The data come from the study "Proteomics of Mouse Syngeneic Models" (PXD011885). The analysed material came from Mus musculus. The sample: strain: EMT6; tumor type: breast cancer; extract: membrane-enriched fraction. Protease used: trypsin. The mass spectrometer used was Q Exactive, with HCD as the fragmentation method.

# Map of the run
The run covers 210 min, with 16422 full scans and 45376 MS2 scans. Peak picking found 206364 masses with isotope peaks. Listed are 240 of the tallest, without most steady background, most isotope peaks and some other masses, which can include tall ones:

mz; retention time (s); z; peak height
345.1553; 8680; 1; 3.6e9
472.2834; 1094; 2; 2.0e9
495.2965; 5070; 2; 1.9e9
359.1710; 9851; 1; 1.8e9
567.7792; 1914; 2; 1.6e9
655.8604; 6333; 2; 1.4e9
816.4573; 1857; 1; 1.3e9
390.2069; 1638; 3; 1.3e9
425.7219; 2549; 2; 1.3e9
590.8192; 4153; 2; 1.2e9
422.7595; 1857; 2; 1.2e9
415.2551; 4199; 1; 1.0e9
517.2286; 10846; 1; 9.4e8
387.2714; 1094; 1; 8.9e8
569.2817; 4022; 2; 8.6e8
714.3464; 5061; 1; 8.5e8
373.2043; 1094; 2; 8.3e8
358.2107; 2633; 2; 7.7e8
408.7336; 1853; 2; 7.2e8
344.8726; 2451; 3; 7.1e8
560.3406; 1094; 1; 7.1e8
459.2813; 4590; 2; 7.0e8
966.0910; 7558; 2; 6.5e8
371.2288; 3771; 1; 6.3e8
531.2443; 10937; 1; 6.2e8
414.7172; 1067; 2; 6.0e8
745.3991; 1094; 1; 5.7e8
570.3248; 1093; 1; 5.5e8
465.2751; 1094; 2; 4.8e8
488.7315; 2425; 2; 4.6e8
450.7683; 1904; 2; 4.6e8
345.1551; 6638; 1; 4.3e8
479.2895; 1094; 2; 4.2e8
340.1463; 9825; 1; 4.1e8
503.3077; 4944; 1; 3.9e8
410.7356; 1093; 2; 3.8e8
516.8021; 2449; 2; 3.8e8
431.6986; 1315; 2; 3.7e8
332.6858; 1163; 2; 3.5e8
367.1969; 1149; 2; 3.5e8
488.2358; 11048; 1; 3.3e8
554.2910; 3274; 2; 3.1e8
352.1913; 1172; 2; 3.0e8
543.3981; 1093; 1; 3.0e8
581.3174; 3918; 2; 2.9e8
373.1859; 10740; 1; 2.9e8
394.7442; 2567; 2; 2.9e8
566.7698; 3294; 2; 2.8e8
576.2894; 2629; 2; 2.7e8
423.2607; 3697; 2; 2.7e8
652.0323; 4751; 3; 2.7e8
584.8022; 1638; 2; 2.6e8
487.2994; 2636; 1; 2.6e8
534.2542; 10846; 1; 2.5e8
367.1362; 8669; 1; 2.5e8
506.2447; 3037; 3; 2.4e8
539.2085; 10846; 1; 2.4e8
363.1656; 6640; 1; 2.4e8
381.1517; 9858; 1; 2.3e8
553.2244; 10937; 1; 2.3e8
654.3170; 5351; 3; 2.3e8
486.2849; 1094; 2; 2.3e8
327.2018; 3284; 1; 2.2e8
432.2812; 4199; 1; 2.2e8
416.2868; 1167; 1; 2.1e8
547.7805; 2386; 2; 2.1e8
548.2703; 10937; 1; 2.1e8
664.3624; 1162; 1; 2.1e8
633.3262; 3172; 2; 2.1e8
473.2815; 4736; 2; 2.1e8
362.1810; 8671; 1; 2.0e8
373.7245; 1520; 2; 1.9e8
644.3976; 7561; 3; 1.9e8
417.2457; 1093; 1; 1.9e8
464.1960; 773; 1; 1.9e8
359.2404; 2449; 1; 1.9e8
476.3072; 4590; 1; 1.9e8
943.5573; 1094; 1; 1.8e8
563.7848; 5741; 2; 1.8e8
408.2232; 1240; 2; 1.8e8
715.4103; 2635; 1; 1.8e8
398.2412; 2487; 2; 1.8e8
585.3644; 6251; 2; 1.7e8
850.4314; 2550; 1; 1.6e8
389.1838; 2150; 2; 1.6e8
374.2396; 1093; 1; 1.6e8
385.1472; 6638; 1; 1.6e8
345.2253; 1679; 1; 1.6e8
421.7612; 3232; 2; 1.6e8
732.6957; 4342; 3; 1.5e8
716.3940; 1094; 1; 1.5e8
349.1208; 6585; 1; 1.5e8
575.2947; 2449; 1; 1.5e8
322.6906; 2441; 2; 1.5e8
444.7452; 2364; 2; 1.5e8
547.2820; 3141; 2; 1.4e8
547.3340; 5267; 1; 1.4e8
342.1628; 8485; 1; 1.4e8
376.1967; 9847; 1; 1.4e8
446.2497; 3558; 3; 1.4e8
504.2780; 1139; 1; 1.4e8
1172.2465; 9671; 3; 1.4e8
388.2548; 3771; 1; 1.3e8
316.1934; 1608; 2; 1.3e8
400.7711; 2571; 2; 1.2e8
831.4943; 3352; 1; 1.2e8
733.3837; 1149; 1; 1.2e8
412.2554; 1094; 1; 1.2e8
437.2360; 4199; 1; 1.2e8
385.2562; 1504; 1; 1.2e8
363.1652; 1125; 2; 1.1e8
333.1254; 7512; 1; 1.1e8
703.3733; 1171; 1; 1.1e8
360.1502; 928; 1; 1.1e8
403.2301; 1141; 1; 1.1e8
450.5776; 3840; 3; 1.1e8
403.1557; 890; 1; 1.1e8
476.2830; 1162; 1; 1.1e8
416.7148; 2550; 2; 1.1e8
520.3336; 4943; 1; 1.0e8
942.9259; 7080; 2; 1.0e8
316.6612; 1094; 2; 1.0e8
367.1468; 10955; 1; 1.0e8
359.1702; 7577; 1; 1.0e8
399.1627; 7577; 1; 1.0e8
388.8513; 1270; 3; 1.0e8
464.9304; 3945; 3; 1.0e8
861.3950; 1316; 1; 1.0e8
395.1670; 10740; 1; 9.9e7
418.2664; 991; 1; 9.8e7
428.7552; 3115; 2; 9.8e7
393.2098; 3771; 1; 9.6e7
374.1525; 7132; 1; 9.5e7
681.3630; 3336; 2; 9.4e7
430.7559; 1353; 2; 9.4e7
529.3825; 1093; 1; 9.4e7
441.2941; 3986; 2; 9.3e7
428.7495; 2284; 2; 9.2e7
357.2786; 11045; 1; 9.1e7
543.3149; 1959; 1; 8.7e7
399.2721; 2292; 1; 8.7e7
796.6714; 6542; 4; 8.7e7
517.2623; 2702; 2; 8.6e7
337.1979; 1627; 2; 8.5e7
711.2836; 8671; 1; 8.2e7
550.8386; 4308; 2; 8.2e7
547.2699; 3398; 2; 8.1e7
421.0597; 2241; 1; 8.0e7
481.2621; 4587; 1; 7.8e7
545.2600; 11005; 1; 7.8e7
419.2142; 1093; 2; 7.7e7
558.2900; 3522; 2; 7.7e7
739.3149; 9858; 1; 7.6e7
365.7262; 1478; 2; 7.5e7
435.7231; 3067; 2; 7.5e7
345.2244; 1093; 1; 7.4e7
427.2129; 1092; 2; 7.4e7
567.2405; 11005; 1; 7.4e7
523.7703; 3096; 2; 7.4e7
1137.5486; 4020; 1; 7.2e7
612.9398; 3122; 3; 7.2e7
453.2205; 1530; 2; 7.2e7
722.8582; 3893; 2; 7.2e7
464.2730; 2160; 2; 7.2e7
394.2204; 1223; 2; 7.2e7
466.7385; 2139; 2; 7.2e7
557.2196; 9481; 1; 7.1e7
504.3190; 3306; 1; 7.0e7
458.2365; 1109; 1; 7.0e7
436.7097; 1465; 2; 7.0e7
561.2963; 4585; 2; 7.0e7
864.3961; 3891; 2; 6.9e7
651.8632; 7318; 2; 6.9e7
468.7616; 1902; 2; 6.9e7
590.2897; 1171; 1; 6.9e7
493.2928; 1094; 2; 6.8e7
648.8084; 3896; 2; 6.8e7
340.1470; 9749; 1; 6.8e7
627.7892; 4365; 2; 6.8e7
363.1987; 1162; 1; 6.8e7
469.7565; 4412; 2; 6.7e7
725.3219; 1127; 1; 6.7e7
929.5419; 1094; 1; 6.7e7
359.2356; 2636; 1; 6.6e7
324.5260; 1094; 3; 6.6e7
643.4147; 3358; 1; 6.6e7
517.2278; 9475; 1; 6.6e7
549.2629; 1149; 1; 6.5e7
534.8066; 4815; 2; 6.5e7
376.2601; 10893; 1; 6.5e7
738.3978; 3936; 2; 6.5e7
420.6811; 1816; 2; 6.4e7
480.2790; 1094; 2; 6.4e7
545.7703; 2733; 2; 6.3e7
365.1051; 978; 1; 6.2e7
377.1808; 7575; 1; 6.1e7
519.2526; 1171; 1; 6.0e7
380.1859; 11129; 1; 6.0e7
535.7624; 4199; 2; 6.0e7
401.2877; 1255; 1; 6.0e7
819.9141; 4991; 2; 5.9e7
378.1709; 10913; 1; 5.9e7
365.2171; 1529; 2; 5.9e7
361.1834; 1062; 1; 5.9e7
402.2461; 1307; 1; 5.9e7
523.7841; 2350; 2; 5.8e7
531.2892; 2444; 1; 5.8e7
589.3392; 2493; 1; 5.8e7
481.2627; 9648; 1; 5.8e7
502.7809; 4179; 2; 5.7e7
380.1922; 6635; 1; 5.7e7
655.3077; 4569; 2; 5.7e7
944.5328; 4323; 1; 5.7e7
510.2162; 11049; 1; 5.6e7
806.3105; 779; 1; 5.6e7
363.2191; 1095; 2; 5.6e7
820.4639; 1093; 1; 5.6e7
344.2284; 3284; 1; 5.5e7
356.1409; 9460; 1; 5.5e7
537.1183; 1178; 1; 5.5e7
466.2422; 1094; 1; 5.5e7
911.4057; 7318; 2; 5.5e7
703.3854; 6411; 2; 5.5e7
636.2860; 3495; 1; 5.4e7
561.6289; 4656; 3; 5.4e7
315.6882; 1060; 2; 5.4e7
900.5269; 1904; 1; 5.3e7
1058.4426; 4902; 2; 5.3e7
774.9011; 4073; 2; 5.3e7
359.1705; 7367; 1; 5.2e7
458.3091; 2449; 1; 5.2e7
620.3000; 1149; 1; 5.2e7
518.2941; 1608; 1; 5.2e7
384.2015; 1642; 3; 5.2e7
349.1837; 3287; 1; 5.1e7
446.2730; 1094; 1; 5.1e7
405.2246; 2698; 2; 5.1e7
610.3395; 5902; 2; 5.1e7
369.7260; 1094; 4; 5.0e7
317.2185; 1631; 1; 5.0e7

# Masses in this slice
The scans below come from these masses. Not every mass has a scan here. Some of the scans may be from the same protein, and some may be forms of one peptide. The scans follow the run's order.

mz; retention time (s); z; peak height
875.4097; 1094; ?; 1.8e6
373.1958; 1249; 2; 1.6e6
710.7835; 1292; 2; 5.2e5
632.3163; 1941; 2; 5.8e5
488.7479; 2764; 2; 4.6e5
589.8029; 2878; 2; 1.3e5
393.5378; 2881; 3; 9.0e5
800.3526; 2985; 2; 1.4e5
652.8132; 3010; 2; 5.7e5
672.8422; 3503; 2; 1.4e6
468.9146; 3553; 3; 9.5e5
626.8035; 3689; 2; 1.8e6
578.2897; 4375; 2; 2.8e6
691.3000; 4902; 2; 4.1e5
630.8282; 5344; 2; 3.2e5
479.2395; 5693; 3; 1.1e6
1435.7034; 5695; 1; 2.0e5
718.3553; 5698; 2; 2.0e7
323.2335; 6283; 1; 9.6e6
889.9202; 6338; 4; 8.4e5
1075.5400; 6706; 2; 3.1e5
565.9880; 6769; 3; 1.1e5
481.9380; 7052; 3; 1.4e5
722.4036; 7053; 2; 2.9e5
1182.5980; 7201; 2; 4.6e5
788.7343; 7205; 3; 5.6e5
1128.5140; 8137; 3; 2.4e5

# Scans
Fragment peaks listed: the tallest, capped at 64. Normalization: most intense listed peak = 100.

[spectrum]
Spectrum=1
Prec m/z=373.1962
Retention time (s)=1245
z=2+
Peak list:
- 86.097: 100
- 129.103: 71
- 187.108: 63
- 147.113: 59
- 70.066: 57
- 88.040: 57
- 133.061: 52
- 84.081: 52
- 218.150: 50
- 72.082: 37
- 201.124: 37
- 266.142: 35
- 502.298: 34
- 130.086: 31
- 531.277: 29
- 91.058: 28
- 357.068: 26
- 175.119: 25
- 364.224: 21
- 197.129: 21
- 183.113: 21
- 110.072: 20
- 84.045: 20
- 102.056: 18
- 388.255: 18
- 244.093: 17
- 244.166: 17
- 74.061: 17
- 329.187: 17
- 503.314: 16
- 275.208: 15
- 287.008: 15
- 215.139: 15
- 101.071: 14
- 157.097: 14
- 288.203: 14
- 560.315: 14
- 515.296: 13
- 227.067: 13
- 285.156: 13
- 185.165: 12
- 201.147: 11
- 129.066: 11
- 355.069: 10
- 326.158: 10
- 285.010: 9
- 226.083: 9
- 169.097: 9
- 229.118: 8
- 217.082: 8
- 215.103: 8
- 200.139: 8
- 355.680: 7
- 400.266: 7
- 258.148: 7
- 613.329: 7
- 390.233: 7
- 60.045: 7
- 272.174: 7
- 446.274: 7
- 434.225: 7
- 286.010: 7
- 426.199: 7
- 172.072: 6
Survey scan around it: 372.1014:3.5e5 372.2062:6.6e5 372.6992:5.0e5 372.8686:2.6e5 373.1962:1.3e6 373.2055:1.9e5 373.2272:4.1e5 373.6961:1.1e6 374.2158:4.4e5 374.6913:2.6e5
Fragment matches: 84.045 = imm(Q-NH3); 84.081 = imm(K-NH3); 86.097 = imm(L/I); 88.040 = a1; 101.071 = imm(Q); 129.103 = y1-H2O; 130.086 = y1-NH3; 147.113 = y1; 200.139 = y2-H2O; 201.124 = y2-NH3; 218.150 = y2; 226.083 = b2-H2O; 227.067 = b2-NH3; 244.093 = b2; 285.156 = internal NGL; 388.255 = y4; 502.298 = y5; 613.329 = y6-NH3
Call: DQNGLAK
Probability correct: 90%

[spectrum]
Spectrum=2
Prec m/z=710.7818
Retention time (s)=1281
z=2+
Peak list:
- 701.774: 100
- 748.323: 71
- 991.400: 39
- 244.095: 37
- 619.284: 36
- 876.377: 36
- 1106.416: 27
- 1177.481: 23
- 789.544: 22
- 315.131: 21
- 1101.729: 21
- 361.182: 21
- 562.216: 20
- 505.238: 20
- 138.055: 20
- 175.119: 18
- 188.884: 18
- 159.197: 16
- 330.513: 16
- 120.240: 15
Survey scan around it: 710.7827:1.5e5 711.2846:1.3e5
Fragment matches: 175.119 = y1; 244.095 = b2; 315.131 = b3; 361.182 = y3; 505.238 = y5; 619.284 = y6; 701.774 = parent-H2O++; 748.323 = y7; 876.377 = y8; 991.400 = y9; 1106.416 = y10; 1177.481 = y11
Call: QDADDQENGSGER
Probability correct: 99%

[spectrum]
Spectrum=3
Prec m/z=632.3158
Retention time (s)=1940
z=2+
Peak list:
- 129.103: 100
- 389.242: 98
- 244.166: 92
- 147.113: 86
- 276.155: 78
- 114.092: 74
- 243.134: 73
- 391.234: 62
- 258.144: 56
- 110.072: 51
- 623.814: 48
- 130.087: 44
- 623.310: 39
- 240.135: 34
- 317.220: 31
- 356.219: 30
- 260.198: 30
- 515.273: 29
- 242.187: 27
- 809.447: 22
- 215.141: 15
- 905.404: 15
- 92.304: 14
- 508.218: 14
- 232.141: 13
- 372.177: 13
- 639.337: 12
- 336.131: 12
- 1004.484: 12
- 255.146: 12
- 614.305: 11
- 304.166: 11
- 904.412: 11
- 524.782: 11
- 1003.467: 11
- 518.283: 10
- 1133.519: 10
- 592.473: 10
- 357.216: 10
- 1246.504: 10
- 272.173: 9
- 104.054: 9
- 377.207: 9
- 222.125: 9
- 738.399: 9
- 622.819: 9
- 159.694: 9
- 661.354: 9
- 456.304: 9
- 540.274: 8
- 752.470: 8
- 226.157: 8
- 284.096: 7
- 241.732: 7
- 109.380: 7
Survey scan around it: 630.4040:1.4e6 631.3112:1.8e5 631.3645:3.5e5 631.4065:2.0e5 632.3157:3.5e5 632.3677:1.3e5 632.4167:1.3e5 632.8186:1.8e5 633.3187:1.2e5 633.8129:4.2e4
Fragment matches: 110.072 = imm(H); 129.103 = y1-H2O; 130.087 = y1-NH3; 147.113 = y1; 258.144 = y2-H2O; 276.155 = y2; 336.131 = b3-H2O; 377.207 = y3; 508.218 = b5-H2O; 515.273 = y9-H2O++; 540.274 = y4; 623.310 = parent-H2O++; 623.814 = parent-H2O++ isotope; 639.337 = y5; 738.399 = y6; 809.447 = y7
Call: ESHTAVVYTEK
Probability correct: 98%

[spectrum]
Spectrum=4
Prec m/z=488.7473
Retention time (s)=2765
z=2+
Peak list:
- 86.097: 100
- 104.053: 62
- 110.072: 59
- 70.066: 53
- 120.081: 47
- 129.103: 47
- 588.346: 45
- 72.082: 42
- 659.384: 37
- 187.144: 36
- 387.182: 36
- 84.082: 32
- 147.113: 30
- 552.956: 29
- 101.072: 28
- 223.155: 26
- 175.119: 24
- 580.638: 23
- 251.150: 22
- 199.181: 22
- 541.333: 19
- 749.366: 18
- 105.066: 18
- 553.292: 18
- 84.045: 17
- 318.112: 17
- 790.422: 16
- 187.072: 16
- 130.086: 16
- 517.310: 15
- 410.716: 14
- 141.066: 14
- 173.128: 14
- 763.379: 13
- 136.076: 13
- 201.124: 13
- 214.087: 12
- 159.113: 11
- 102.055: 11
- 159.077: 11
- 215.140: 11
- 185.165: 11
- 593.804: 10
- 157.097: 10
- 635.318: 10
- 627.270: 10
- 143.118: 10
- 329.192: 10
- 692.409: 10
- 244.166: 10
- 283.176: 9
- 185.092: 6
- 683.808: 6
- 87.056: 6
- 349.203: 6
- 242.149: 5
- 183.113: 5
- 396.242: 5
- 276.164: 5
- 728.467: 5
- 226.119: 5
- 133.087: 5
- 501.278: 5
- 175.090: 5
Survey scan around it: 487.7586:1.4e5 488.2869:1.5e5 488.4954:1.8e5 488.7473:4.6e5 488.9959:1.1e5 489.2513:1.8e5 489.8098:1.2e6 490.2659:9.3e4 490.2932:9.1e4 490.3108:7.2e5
Fragment matches: 84.045 = imm(Q-NH3); 86.097 = imm(L/I); 101.072 = imm(Q); 104.053 = imm(M); 159.077 = a2; 175.119 = y1; 187.072 = b2; 276.164 = y2; 318.112 = b3; 517.310 = y4; 588.346 = y5; 659.384 = y6; 790.422 = y7
Call: ADMAAQITR
Probability correct: 99%

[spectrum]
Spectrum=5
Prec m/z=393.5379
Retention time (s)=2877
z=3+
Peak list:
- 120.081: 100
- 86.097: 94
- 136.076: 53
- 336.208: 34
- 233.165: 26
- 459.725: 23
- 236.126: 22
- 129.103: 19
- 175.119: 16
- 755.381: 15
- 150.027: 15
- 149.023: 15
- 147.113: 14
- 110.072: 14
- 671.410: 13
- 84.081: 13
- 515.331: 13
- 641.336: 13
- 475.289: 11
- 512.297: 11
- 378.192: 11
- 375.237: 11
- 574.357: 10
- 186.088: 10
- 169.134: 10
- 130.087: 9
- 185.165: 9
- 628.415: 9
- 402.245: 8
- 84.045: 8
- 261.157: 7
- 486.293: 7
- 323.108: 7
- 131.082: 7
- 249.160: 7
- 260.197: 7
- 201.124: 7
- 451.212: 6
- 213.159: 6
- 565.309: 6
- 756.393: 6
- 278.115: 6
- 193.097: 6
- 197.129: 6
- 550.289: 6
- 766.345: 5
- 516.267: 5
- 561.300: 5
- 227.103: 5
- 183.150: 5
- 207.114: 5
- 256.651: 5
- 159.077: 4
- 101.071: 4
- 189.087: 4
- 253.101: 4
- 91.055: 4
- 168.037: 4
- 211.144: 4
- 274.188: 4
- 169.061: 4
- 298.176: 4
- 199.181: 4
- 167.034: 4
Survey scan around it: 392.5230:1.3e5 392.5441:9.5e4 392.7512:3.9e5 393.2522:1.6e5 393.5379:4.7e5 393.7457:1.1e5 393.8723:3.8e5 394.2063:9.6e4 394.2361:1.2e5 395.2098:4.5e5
Fragment matches: 84.045 = imm(E-H2O); 86.097 = imm(L/I); 110.072 = imm(H); 120.081 = imm(F); 136.076 = imm(Y); 175.119 = y1; 201.124 = internal TV; 233.165 = a2; 256.651 = y4++; 261.157 = b2; 274.188 = y2; 278.115 = internal YN; 375.237 = y3; 378.192 = y6++; 451.212 = y7-NH3++; 459.725 = y7++; 512.297 = y4; 516.267 = y8++; 641.336 = y5; 755.381 = y6
Call: FLYNEHTVR
Probability correct: 99%

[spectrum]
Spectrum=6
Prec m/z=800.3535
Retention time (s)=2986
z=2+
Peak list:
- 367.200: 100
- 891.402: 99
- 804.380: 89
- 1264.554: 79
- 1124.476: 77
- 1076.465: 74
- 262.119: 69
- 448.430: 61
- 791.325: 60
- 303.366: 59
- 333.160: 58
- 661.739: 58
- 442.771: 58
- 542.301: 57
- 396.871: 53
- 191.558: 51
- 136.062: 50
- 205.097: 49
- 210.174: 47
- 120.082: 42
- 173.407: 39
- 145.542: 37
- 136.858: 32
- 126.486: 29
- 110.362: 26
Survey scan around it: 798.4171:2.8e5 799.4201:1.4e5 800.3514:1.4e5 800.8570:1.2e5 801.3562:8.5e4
Fragment matches: 120.082 = imm(F); 205.097 = b2; 804.380 = y7; 891.402 = y8; 1076.465 = y10; 1264.554 = y12
Call: FGMTSGQSPDTSEQK
Probability correct: 90%

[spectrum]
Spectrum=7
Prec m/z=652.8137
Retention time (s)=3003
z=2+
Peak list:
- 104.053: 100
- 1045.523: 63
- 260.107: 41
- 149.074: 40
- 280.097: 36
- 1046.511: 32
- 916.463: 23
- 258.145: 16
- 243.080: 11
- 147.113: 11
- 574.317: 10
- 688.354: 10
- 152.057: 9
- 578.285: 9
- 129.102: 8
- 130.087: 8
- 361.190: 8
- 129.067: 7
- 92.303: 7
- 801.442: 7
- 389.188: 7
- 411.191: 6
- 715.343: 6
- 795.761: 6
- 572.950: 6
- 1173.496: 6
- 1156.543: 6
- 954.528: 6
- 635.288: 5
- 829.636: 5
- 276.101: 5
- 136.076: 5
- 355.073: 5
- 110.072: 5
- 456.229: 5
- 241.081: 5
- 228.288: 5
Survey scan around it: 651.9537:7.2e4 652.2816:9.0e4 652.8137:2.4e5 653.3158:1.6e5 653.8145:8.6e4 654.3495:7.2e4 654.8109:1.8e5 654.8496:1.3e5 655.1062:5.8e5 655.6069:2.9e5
Fragment matches: 104.053 = imm(M); 129.102 = y1-H2O; 130.087 = y1-NH3; 147.113 = y1; 243.080 = b2-NH3; 258.145 = y2-H2O; 260.107 = b2; 574.317 = y5; 578.285 = y10-H2O++; 688.354 = y6; 801.442 = y7; 916.463 = y8; 1045.523 = y9; 1156.543 = y10-NH3
Call: MQEDLNAQVEK
Probability correct: 99%

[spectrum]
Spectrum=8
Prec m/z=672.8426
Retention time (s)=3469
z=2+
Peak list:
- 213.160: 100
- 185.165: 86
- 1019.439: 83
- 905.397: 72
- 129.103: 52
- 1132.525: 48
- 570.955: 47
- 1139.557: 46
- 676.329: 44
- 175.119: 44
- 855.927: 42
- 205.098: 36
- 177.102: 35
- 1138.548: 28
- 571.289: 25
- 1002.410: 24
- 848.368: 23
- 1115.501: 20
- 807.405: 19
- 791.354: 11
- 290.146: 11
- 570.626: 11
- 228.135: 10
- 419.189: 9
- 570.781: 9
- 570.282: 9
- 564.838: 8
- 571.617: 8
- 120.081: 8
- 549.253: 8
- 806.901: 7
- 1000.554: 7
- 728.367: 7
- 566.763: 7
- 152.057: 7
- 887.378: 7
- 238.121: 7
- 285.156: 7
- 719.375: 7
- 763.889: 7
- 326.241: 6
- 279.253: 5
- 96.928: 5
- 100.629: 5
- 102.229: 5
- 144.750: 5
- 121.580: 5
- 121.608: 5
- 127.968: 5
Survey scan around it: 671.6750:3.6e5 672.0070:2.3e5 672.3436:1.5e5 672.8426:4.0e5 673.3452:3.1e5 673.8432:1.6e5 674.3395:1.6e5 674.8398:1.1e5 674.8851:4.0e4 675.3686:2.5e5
Fragment matches: 175.119 = y1; 185.165 = a2; 213.160 = b2; 326.241 = b3; 566.763 = y9++; 1002.410 = y8-NH3; 1019.439 = y8; 1115.501 = y9-NH3; 1132.525 = y9
Call: VLLTHEVMC[Carbamidomethyl]SR
Probability correct: 85%

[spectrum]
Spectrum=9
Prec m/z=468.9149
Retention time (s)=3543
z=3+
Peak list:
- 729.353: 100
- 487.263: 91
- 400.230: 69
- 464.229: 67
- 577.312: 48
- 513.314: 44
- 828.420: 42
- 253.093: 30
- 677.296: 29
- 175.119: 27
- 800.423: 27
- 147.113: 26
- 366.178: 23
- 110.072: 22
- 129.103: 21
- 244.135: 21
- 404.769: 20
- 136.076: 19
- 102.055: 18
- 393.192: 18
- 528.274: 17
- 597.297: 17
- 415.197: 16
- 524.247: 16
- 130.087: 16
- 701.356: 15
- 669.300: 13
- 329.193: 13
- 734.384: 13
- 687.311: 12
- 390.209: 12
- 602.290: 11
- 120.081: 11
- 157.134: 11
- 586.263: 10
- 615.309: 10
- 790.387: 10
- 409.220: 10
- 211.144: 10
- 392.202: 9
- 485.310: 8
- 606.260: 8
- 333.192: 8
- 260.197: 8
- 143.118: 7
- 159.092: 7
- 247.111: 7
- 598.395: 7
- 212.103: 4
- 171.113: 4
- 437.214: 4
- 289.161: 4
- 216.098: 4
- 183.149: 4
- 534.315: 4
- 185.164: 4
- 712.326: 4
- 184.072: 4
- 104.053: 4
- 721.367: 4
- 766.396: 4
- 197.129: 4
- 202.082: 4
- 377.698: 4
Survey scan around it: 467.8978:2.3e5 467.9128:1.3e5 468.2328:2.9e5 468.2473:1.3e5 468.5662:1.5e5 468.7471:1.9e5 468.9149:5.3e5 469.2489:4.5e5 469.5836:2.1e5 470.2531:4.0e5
Fragment matches: 102.055 = imm(E); 104.053 = imm(M); 175.119 = y1; 184.072 = internal SN-H2O; 202.082 = internal SN; 289.161 = y5++; 329.193 = y3-CH4SO; 393.192 = y3; 400.230 = y4-CH4SO; 415.197 = b3; 464.229 = y4; 487.263 = y9-NH3++; 513.314 = y5-CH4SO; 528.274 = b4; 577.312 = y5; 597.297 = b5-H2O; 615.309 = b5; 701.356 = a6; 712.326 = b6-NH3; 729.353 = b6; 800.423 = a7; 828.420 = b7
Call: REELSNVLAAM[Oxidation]R
Probability correct: 99%
Another precursor seems to contribute: DHLYGTLDPNTR (3+), giving 253.093 = b2; 366.178 = b3; 390.209 = y3; 586.263 = b5; 602.290 = y5; 687.311 = b6

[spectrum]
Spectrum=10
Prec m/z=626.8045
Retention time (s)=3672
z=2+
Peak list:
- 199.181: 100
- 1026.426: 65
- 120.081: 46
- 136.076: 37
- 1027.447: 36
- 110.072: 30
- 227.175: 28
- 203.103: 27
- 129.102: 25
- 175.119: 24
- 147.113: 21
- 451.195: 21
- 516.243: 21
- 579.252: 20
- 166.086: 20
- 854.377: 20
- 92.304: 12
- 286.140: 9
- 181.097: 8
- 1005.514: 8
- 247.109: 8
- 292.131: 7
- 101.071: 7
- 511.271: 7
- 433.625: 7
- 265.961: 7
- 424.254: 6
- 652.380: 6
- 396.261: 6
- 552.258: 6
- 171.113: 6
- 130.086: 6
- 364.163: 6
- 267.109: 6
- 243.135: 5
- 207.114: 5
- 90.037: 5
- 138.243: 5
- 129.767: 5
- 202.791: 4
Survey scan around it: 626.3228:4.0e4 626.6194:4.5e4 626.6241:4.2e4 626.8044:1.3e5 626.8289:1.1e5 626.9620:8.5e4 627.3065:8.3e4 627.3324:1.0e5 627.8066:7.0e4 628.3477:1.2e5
Fragment matches: 101.071 = imm(Q); 120.081 = imm(F); 129.102 = y1-H2O; 130.086 = y1-NH3; 147.113 = y1; 171.113 = internal LG; 199.181 = a2; 227.175 = b2; 286.140 = internal LGD; 364.163 = y3; 451.195 = y4; 579.252 = y5; 854.377 = y7; 1026.426 = y9
Call: LLGDFQQSC[Carbamidomethyl]GK
Probability correct: 99%

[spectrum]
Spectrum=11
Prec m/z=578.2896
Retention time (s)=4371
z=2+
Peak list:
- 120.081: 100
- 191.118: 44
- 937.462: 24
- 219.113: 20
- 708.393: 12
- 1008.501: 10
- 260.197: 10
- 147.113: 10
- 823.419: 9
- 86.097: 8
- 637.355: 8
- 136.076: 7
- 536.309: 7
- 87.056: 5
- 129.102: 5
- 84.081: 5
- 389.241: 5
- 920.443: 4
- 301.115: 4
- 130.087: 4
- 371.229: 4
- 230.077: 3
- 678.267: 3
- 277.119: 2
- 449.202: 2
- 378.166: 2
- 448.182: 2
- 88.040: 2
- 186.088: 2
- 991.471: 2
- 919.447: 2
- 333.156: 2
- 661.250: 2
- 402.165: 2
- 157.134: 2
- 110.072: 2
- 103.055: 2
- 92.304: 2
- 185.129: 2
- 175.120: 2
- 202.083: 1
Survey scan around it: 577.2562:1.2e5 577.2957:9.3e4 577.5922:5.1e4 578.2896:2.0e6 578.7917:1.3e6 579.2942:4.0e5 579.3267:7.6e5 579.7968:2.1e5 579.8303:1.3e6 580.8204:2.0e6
Fragment matches: 84.081 = imm(K-NH3); 86.097 = imm(L/I); 87.056 = imm(N); 88.040 = imm(D); 120.081 = imm(F); 129.102 = y1-H2O; 130.087 = y1-NH3; 147.113 = y1; 186.088 = internal AN; 191.118 = a2; 202.083 = internal ND-CO; 219.113 = b2; 230.077 = internal ND; 260.197 = y2; 277.119 = internal FE; 301.115 = internal AND; 333.156 = b3; 371.229 = y3-H2O; 378.166 = internal TFE; 389.241 = y3; 402.165 = internal NDAT; 448.182 = b4; 449.202 = internal ATFE; 536.309 = y4; 637.355 = y5; 708.393 = y6; 823.419 = y7; 919.447 = y8-H2O; 920.443 = y8-NH3; 937.462 = y8; 1008.501 = y9
Call: FANDATFEIK
Probability correct: 99%

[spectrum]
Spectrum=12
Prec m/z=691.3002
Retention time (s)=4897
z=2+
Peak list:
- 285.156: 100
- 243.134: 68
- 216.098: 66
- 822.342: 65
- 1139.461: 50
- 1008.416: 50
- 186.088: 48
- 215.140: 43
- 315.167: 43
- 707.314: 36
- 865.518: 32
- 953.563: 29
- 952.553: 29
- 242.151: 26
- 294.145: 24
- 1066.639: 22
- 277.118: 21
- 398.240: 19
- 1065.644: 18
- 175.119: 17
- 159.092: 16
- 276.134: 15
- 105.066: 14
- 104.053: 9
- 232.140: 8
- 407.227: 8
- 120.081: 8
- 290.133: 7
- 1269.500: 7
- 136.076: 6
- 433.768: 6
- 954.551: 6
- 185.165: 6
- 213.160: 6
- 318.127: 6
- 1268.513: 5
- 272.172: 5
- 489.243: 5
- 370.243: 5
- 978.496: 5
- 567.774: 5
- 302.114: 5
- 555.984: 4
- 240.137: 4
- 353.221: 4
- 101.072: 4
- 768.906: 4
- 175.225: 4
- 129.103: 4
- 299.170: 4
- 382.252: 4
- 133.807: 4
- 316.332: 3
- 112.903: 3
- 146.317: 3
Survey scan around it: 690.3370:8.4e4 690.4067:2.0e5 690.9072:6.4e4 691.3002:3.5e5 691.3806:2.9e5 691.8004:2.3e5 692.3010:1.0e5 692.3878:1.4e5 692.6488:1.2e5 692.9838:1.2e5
Fragment matches: 101.072 = imm(Q); 104.053 = imm(M); 159.092 = imm(W); 175.119 = y1; 215.140 = a2; 232.140 = y2; 243.134 = b2; 489.243 = y4; 707.314 = y6; 822.342 = y7; 1008.416 = y8; 1139.461 = y9; 1268.513 = y10
Call: IEMWDSMQEGR
Probability correct: 99%

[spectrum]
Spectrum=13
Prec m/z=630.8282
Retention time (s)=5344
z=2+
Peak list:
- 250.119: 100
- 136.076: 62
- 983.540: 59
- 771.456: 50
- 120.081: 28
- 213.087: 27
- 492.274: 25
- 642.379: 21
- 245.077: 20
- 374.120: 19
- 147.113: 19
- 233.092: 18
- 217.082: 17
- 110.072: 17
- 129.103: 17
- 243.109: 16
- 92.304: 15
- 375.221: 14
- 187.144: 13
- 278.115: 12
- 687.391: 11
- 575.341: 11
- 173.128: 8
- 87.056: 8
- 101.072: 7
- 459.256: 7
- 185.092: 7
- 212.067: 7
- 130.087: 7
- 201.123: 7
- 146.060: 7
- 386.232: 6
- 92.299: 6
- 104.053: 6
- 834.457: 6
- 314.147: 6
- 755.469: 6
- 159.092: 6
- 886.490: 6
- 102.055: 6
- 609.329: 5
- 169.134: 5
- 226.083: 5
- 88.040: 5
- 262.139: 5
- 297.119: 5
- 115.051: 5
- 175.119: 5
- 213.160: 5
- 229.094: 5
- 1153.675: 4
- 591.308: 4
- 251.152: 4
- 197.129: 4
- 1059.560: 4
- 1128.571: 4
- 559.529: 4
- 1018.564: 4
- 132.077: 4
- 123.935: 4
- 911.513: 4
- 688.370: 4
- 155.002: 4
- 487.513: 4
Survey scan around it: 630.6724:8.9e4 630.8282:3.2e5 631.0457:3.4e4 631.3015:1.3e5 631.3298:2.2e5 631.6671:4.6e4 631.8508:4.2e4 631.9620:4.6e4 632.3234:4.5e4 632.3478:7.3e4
Fragment matches: 87.056 = a1; 88.040 = imm(D); 129.103 = y1-H2O; 130.087 = y1-NH3; 136.076 = imm(Y); 147.113 = y1; 169.134 = internal PV-CO; 173.128 = internal SI-CO; 185.092 = internal PD-CO; 197.129 = internal PV; 201.123 = internal SI; 213.087 = internal PD; 250.119 = a2; 262.139 = y2; 278.115 = b2; 375.221 = y3; 386.232 = y7++; 492.274 = y9++; 575.341 = y5; 771.456 = y7; 886.490 = y8; 983.540 = y9
Call: NYPDPVSIIDK
Probability correct: 99%

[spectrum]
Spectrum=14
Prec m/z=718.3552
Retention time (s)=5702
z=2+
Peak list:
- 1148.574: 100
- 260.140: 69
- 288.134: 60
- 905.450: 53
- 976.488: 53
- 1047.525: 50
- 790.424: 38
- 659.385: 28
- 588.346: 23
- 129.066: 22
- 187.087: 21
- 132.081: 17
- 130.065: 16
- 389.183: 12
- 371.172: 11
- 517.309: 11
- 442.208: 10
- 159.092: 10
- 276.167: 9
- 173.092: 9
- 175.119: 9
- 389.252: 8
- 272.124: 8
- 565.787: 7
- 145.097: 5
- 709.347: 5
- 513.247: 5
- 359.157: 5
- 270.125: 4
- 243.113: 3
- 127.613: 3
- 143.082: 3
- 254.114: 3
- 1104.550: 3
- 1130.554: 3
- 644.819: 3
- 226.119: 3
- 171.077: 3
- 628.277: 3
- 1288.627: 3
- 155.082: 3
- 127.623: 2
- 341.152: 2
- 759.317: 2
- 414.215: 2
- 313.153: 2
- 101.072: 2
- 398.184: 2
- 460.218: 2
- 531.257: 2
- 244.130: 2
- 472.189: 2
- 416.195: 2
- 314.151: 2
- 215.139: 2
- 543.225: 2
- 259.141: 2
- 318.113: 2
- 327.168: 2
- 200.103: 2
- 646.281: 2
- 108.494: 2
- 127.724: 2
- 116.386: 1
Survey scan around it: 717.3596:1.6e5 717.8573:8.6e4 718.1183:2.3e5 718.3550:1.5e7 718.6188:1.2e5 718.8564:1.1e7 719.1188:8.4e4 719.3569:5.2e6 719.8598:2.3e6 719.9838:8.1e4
Against scan 4, the neutral mass is about 459.22 Da heavier. The peaks in common include scan 4's y1, y2, y4, y5, y6 and y7. Moved by the same mass: that scan's b2 to 646.281 (b6 here).
Fragment matches: 101.072 = imm(Q); 143.082 = internal AA; 145.097 = internal TA-CO; 155.082 = internal TA-H2O; 159.092 = imm(W); 173.092 = internal TA; 175.119 = y1; 200.103 = internal AQ; 215.139 = internal IT; 226.119 = internal TAA-H2O; 244.130 = internal TAA; 259.141 = y2-NH3; 260.140 = a2; 270.125 = b2-H2O; 276.167 = y2; 288.134 = b2; 318.113 = internal ADM; 359.157 = internal TAAD; 371.172 = b3-H2O; 389.183 = b3; 389.252 = y3; 442.208 = b4-H2O; 460.218 = b4; 513.247 = b5-H2O; 517.309 = y4; 531.257 = b5; 565.787 = y11-H2O++; 588.346 = y5; 628.277 = b6-H2O; 646.281 = b6; 659.385 = y6; 709.347 = parent-H2O++; 759.317 = b7-H2O; 790.424 = y7; 905.450 = y8; 976.488 = y9; 1047.525 = y10; 1130.554 = y11-H2O; 1148.574 = y11
Call: TWTAADMAAQITR
Probability correct: 99%

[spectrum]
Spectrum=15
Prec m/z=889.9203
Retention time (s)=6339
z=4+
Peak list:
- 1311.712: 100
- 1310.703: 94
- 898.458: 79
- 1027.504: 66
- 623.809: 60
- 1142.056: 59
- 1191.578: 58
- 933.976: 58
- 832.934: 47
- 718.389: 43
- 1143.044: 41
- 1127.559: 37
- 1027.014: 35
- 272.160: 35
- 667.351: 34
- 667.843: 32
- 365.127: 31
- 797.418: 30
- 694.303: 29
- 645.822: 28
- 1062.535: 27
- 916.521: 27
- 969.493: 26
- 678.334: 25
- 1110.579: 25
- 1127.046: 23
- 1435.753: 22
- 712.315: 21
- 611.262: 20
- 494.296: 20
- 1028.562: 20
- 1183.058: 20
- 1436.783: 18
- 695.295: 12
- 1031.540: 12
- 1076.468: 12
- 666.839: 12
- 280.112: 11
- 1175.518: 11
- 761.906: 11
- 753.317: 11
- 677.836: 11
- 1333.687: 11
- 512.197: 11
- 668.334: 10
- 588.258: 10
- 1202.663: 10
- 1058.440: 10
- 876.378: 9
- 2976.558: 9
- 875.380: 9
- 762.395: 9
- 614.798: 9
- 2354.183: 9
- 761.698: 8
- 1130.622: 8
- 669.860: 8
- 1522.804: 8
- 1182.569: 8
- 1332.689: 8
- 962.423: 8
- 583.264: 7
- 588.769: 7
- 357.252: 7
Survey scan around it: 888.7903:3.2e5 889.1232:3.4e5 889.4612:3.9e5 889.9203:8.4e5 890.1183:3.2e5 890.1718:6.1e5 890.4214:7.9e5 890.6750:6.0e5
Fragment matches: 280.112 = a2; 365.127 = b3; 512.197 = b4; 611.262 = b5; 669.860 = y12++; 694.303 = b6-H2O; 712.315 = b6; 718.389 = y13++; 761.906 = y14++; 797.418 = y15++; 832.934 = y16++; 875.380 = b7; 876.378 = b7 isotope; 898.458 = y17++; 916.521 = y8; 933.976 = y18++; 962.423 = b8; 969.493 = y19++; 1027.014 = y20++; 1031.540 = y9; 1058.440 = b9-H2O; 1062.535 = y21++; 1076.468 = b9; 1127.046 = y22++; 1130.622 = y10; 1175.518 = b10; 1182.569 = y23-H2O++; 1183.058 = y23-NH3++; 1191.578 = y23++; 1435.753 = y13; 1522.804 = y14
Call: C[Carbamidomethyl]FGFVTYSNVEEADAAMAASPHAVDGNTVELKR
Probability correct: 99%

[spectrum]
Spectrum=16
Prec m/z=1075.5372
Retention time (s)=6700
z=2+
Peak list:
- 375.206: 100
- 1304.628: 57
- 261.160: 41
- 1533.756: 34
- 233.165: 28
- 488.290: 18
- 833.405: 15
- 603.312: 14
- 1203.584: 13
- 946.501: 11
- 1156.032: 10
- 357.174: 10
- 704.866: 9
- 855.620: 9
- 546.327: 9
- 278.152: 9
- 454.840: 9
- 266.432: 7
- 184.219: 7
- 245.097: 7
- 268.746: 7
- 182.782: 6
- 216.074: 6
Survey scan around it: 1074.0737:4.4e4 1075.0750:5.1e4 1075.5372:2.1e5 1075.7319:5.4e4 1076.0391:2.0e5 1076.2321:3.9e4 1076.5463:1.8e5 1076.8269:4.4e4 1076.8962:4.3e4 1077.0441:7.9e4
Fragment matches: 233.165 = a2; 261.160 = b2; 278.152 = y2; 357.174 = internal LNE; 375.206 = y3; 488.290 = b4; 603.312 = y5; 833.405 = y7; 946.501 = y8; 1203.584 = y10; 1304.628 = y11; 1533.756 = y13
Call: LFLNETQTQEITEDIPMK
Probability correct: 99%

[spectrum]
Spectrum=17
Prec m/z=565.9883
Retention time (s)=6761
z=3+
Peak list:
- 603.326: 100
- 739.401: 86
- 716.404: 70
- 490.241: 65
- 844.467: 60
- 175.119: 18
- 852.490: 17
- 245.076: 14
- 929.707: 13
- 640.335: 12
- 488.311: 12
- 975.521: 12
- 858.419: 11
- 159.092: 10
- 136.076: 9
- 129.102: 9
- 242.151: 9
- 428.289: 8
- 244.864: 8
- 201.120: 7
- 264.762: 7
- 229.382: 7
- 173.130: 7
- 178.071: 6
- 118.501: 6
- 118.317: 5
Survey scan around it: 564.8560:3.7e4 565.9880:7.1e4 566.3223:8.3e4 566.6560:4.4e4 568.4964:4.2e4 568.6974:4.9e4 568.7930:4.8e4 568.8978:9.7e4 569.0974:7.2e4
Fragment matches: 159.092 = imm(W); 175.119 = y1; 242.151 = internal IQ; 245.076 = b2; 490.241 = y3; 603.326 = y4; 640.335 = b6; 716.404 = y5; 739.401 = b7; 844.467 = y6; 852.490 = b8
Call: DEVKPAVIQLLWER
Probability correct: 99%

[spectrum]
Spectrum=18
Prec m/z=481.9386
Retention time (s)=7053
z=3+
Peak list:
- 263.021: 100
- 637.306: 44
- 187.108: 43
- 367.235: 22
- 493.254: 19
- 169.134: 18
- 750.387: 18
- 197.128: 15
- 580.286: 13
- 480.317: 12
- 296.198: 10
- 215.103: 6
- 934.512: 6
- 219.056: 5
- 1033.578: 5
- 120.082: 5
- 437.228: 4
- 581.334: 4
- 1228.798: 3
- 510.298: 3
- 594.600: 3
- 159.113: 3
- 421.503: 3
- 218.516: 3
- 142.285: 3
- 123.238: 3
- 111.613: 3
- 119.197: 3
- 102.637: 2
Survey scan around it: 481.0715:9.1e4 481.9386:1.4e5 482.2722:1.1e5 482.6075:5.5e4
Fragment matches: 120.082 = imm(F); 169.134 = internal VP-CO; 187.108 = a2; 197.128 = internal VP; 215.103 = b2; 296.198 = internal VPV; 367.235 = internal PVVA; 480.317 = internal PVVAI; 493.254 = y5; 510.298 = b5; 580.286 = y6; 581.334 = b6; 637.306 = y7; 750.387 = y8; 934.512 = y10; 1033.578 = y11
Call: DVPVVAILGSGGGFR
Probability correct: 99%

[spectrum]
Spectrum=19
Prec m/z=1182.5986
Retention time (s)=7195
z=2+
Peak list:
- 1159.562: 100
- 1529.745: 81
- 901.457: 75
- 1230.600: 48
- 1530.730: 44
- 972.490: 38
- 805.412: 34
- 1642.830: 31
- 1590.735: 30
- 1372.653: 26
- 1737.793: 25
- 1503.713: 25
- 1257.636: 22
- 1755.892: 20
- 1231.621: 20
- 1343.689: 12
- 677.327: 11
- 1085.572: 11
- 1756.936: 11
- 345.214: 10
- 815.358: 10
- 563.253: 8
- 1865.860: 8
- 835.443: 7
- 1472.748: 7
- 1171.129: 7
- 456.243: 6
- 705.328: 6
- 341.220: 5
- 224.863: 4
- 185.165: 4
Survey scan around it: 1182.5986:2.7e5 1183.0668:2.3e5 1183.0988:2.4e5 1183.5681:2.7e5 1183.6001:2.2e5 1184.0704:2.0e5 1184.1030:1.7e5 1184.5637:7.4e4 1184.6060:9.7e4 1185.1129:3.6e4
Fragment matches: 345.214 = y3; 456.243 = y4-H2O; 705.328 = b6-NH3; 805.412 = y7; 835.443 = b7; 1159.562 = y10; 1230.600 = y11; 1343.689 = y12; 1472.748 = y13; 1529.745 = y14; 1642.830 = y15; 1755.892 = y16
Call: YMNSLLIGELAPEQPSFEPTK
Probability correct: 90%
Another precursor seems to contribute: LVATDGAFSMDGDIAPLQDIC[Carbamidomethyl]R (2+), giving 901.457 = y7; 972.490 = y8; 1085.572 = y9; 1257.636 = y11; 1372.653 = y12; 1590.735 = y14; 1737.793 = y15; 1865.860 = y17

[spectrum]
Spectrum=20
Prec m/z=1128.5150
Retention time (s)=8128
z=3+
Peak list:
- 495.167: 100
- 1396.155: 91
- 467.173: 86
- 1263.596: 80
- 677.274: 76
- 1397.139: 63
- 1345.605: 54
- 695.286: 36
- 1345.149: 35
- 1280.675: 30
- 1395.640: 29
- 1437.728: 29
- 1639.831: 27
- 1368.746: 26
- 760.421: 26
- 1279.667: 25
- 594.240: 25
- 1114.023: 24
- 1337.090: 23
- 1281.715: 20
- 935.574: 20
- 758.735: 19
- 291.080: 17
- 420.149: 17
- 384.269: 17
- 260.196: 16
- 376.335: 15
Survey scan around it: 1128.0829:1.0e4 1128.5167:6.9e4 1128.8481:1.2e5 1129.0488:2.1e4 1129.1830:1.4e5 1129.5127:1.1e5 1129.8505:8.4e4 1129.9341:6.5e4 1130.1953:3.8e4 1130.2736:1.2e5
Fragment matches: 260.196 = y2; 291.080 = b2; 467.173 = a4; 495.167 = b4; 594.240 = b5; 677.274 = b6-H2O; 695.286 = b6; 760.421 = y7; 1263.596 = y25++; 1279.667 = y12; 1280.675 = y12 isotope; 1395.640 = y27++; 1437.728 = y14; 1639.831 = y16
Call: C[Pyro-carbamidomethyl]FGFVTYSNVEEADAAMAASPHAVDGNTVELK
Probability correct: 40%

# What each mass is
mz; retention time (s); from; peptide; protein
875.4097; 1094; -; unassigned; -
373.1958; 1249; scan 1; DQNGLAK; Hnrnpa0
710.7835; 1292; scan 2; QDADDQENGSGER; Gnl3
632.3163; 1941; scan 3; ESHTAVVYTEK; Hcfc1
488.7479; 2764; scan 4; ADMAAQITR; H2-D1 (or a close relative)
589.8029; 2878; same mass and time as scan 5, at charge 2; FLYNEHTVR; Iars1
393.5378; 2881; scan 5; FLYNEHTVR; Iars1
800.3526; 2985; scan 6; FGMTSGQSPDTSEQK; Ahnak2
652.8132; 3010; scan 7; MQEDLNAQVEK; Selenos
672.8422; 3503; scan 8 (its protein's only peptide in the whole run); VLLTHEVMC[Carbamidomethyl]SR; Ebf2 (rests on one peptide)
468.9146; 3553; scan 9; REELSNVLAAM[Oxidation]R; Rpl36
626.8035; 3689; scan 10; LLGDFQQSC[Carbamidomethyl]GK; Gnl3
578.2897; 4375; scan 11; FANDATFEIK; Pdha1
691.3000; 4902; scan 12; IEMWDSMQEGR; Selenos
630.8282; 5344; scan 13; NYPDPVSIIDK; Iars1
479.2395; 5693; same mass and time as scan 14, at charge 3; TWTAADMAAQITR; H2-D1 (or a close relative)
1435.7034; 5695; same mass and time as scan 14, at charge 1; TWTAADMAAQITR; H2-D1 (or a close relative)
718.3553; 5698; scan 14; TWTAADMAAQITR; H2-D1 (or a close relative)
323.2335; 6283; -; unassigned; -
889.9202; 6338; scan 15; C[Carbamidomethyl]FGFVTYSNVEEADAAMAASPHAVDGNTVELKR; Hnrnpa0
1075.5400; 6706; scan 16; LFLNETQTQEITEDIPMK; Iars1
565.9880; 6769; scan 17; DEVKPAVIQLLWER; Ncapd2
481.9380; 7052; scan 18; DVPVVAILGSGGGFR; Pla2g4a
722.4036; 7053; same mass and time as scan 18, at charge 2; DVPVVAILGSGGGFR; Pla2g4a
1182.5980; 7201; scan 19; YMNSLLIGELAPEQPSFEPTK; Fads1
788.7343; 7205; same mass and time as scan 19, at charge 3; YMNSLLIGELAPEQPSFEPTK; Fads1
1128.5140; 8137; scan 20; C[Pyro-carbamidomethyl]FGFVTYSNVEEADAAMAASPHAVDGNTVELK (only a guess); Hnrnpa0, if the peptide is right

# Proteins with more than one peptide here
- Scans 1 and 15: 2 peptides of Heterogeneous nuclear ribonucleoprotein A0 (Hnrnpa0, Q9CX86). These scans cover residues 49-81 and 209-215 of its 305 residues. Scan 20 may belong here too.
- Scans 2 and 10: 2 peptides of Guanine nucleotide-binding protein-like 3 (Gnl3, Q8CI11). These scans cover residues 238-248 and 476-488 of its 538 residues.
- Scans 4 and 14: 2 peptides of H-2 class I histocompatibility antigen, D-B alpha chain (H2-D1, P01899). These scans cover residues 156-168 of its 362 residues. Each could also come from a close relative.
- Scans 5, 13 and 16: 3 peptides of Isoleucine--tRNA ligase, cytoplasmic (Iars1, Q8BU30). These scans cover residues 607-617, 678-686 and 1227-1244 of its 1262 residues.
- Scans 7 and 12: 2 peptides of Selenoprotein S (Selenos, Q9BCZ4). These scans cover residues 89-99 and 116-126 of its 190 residues.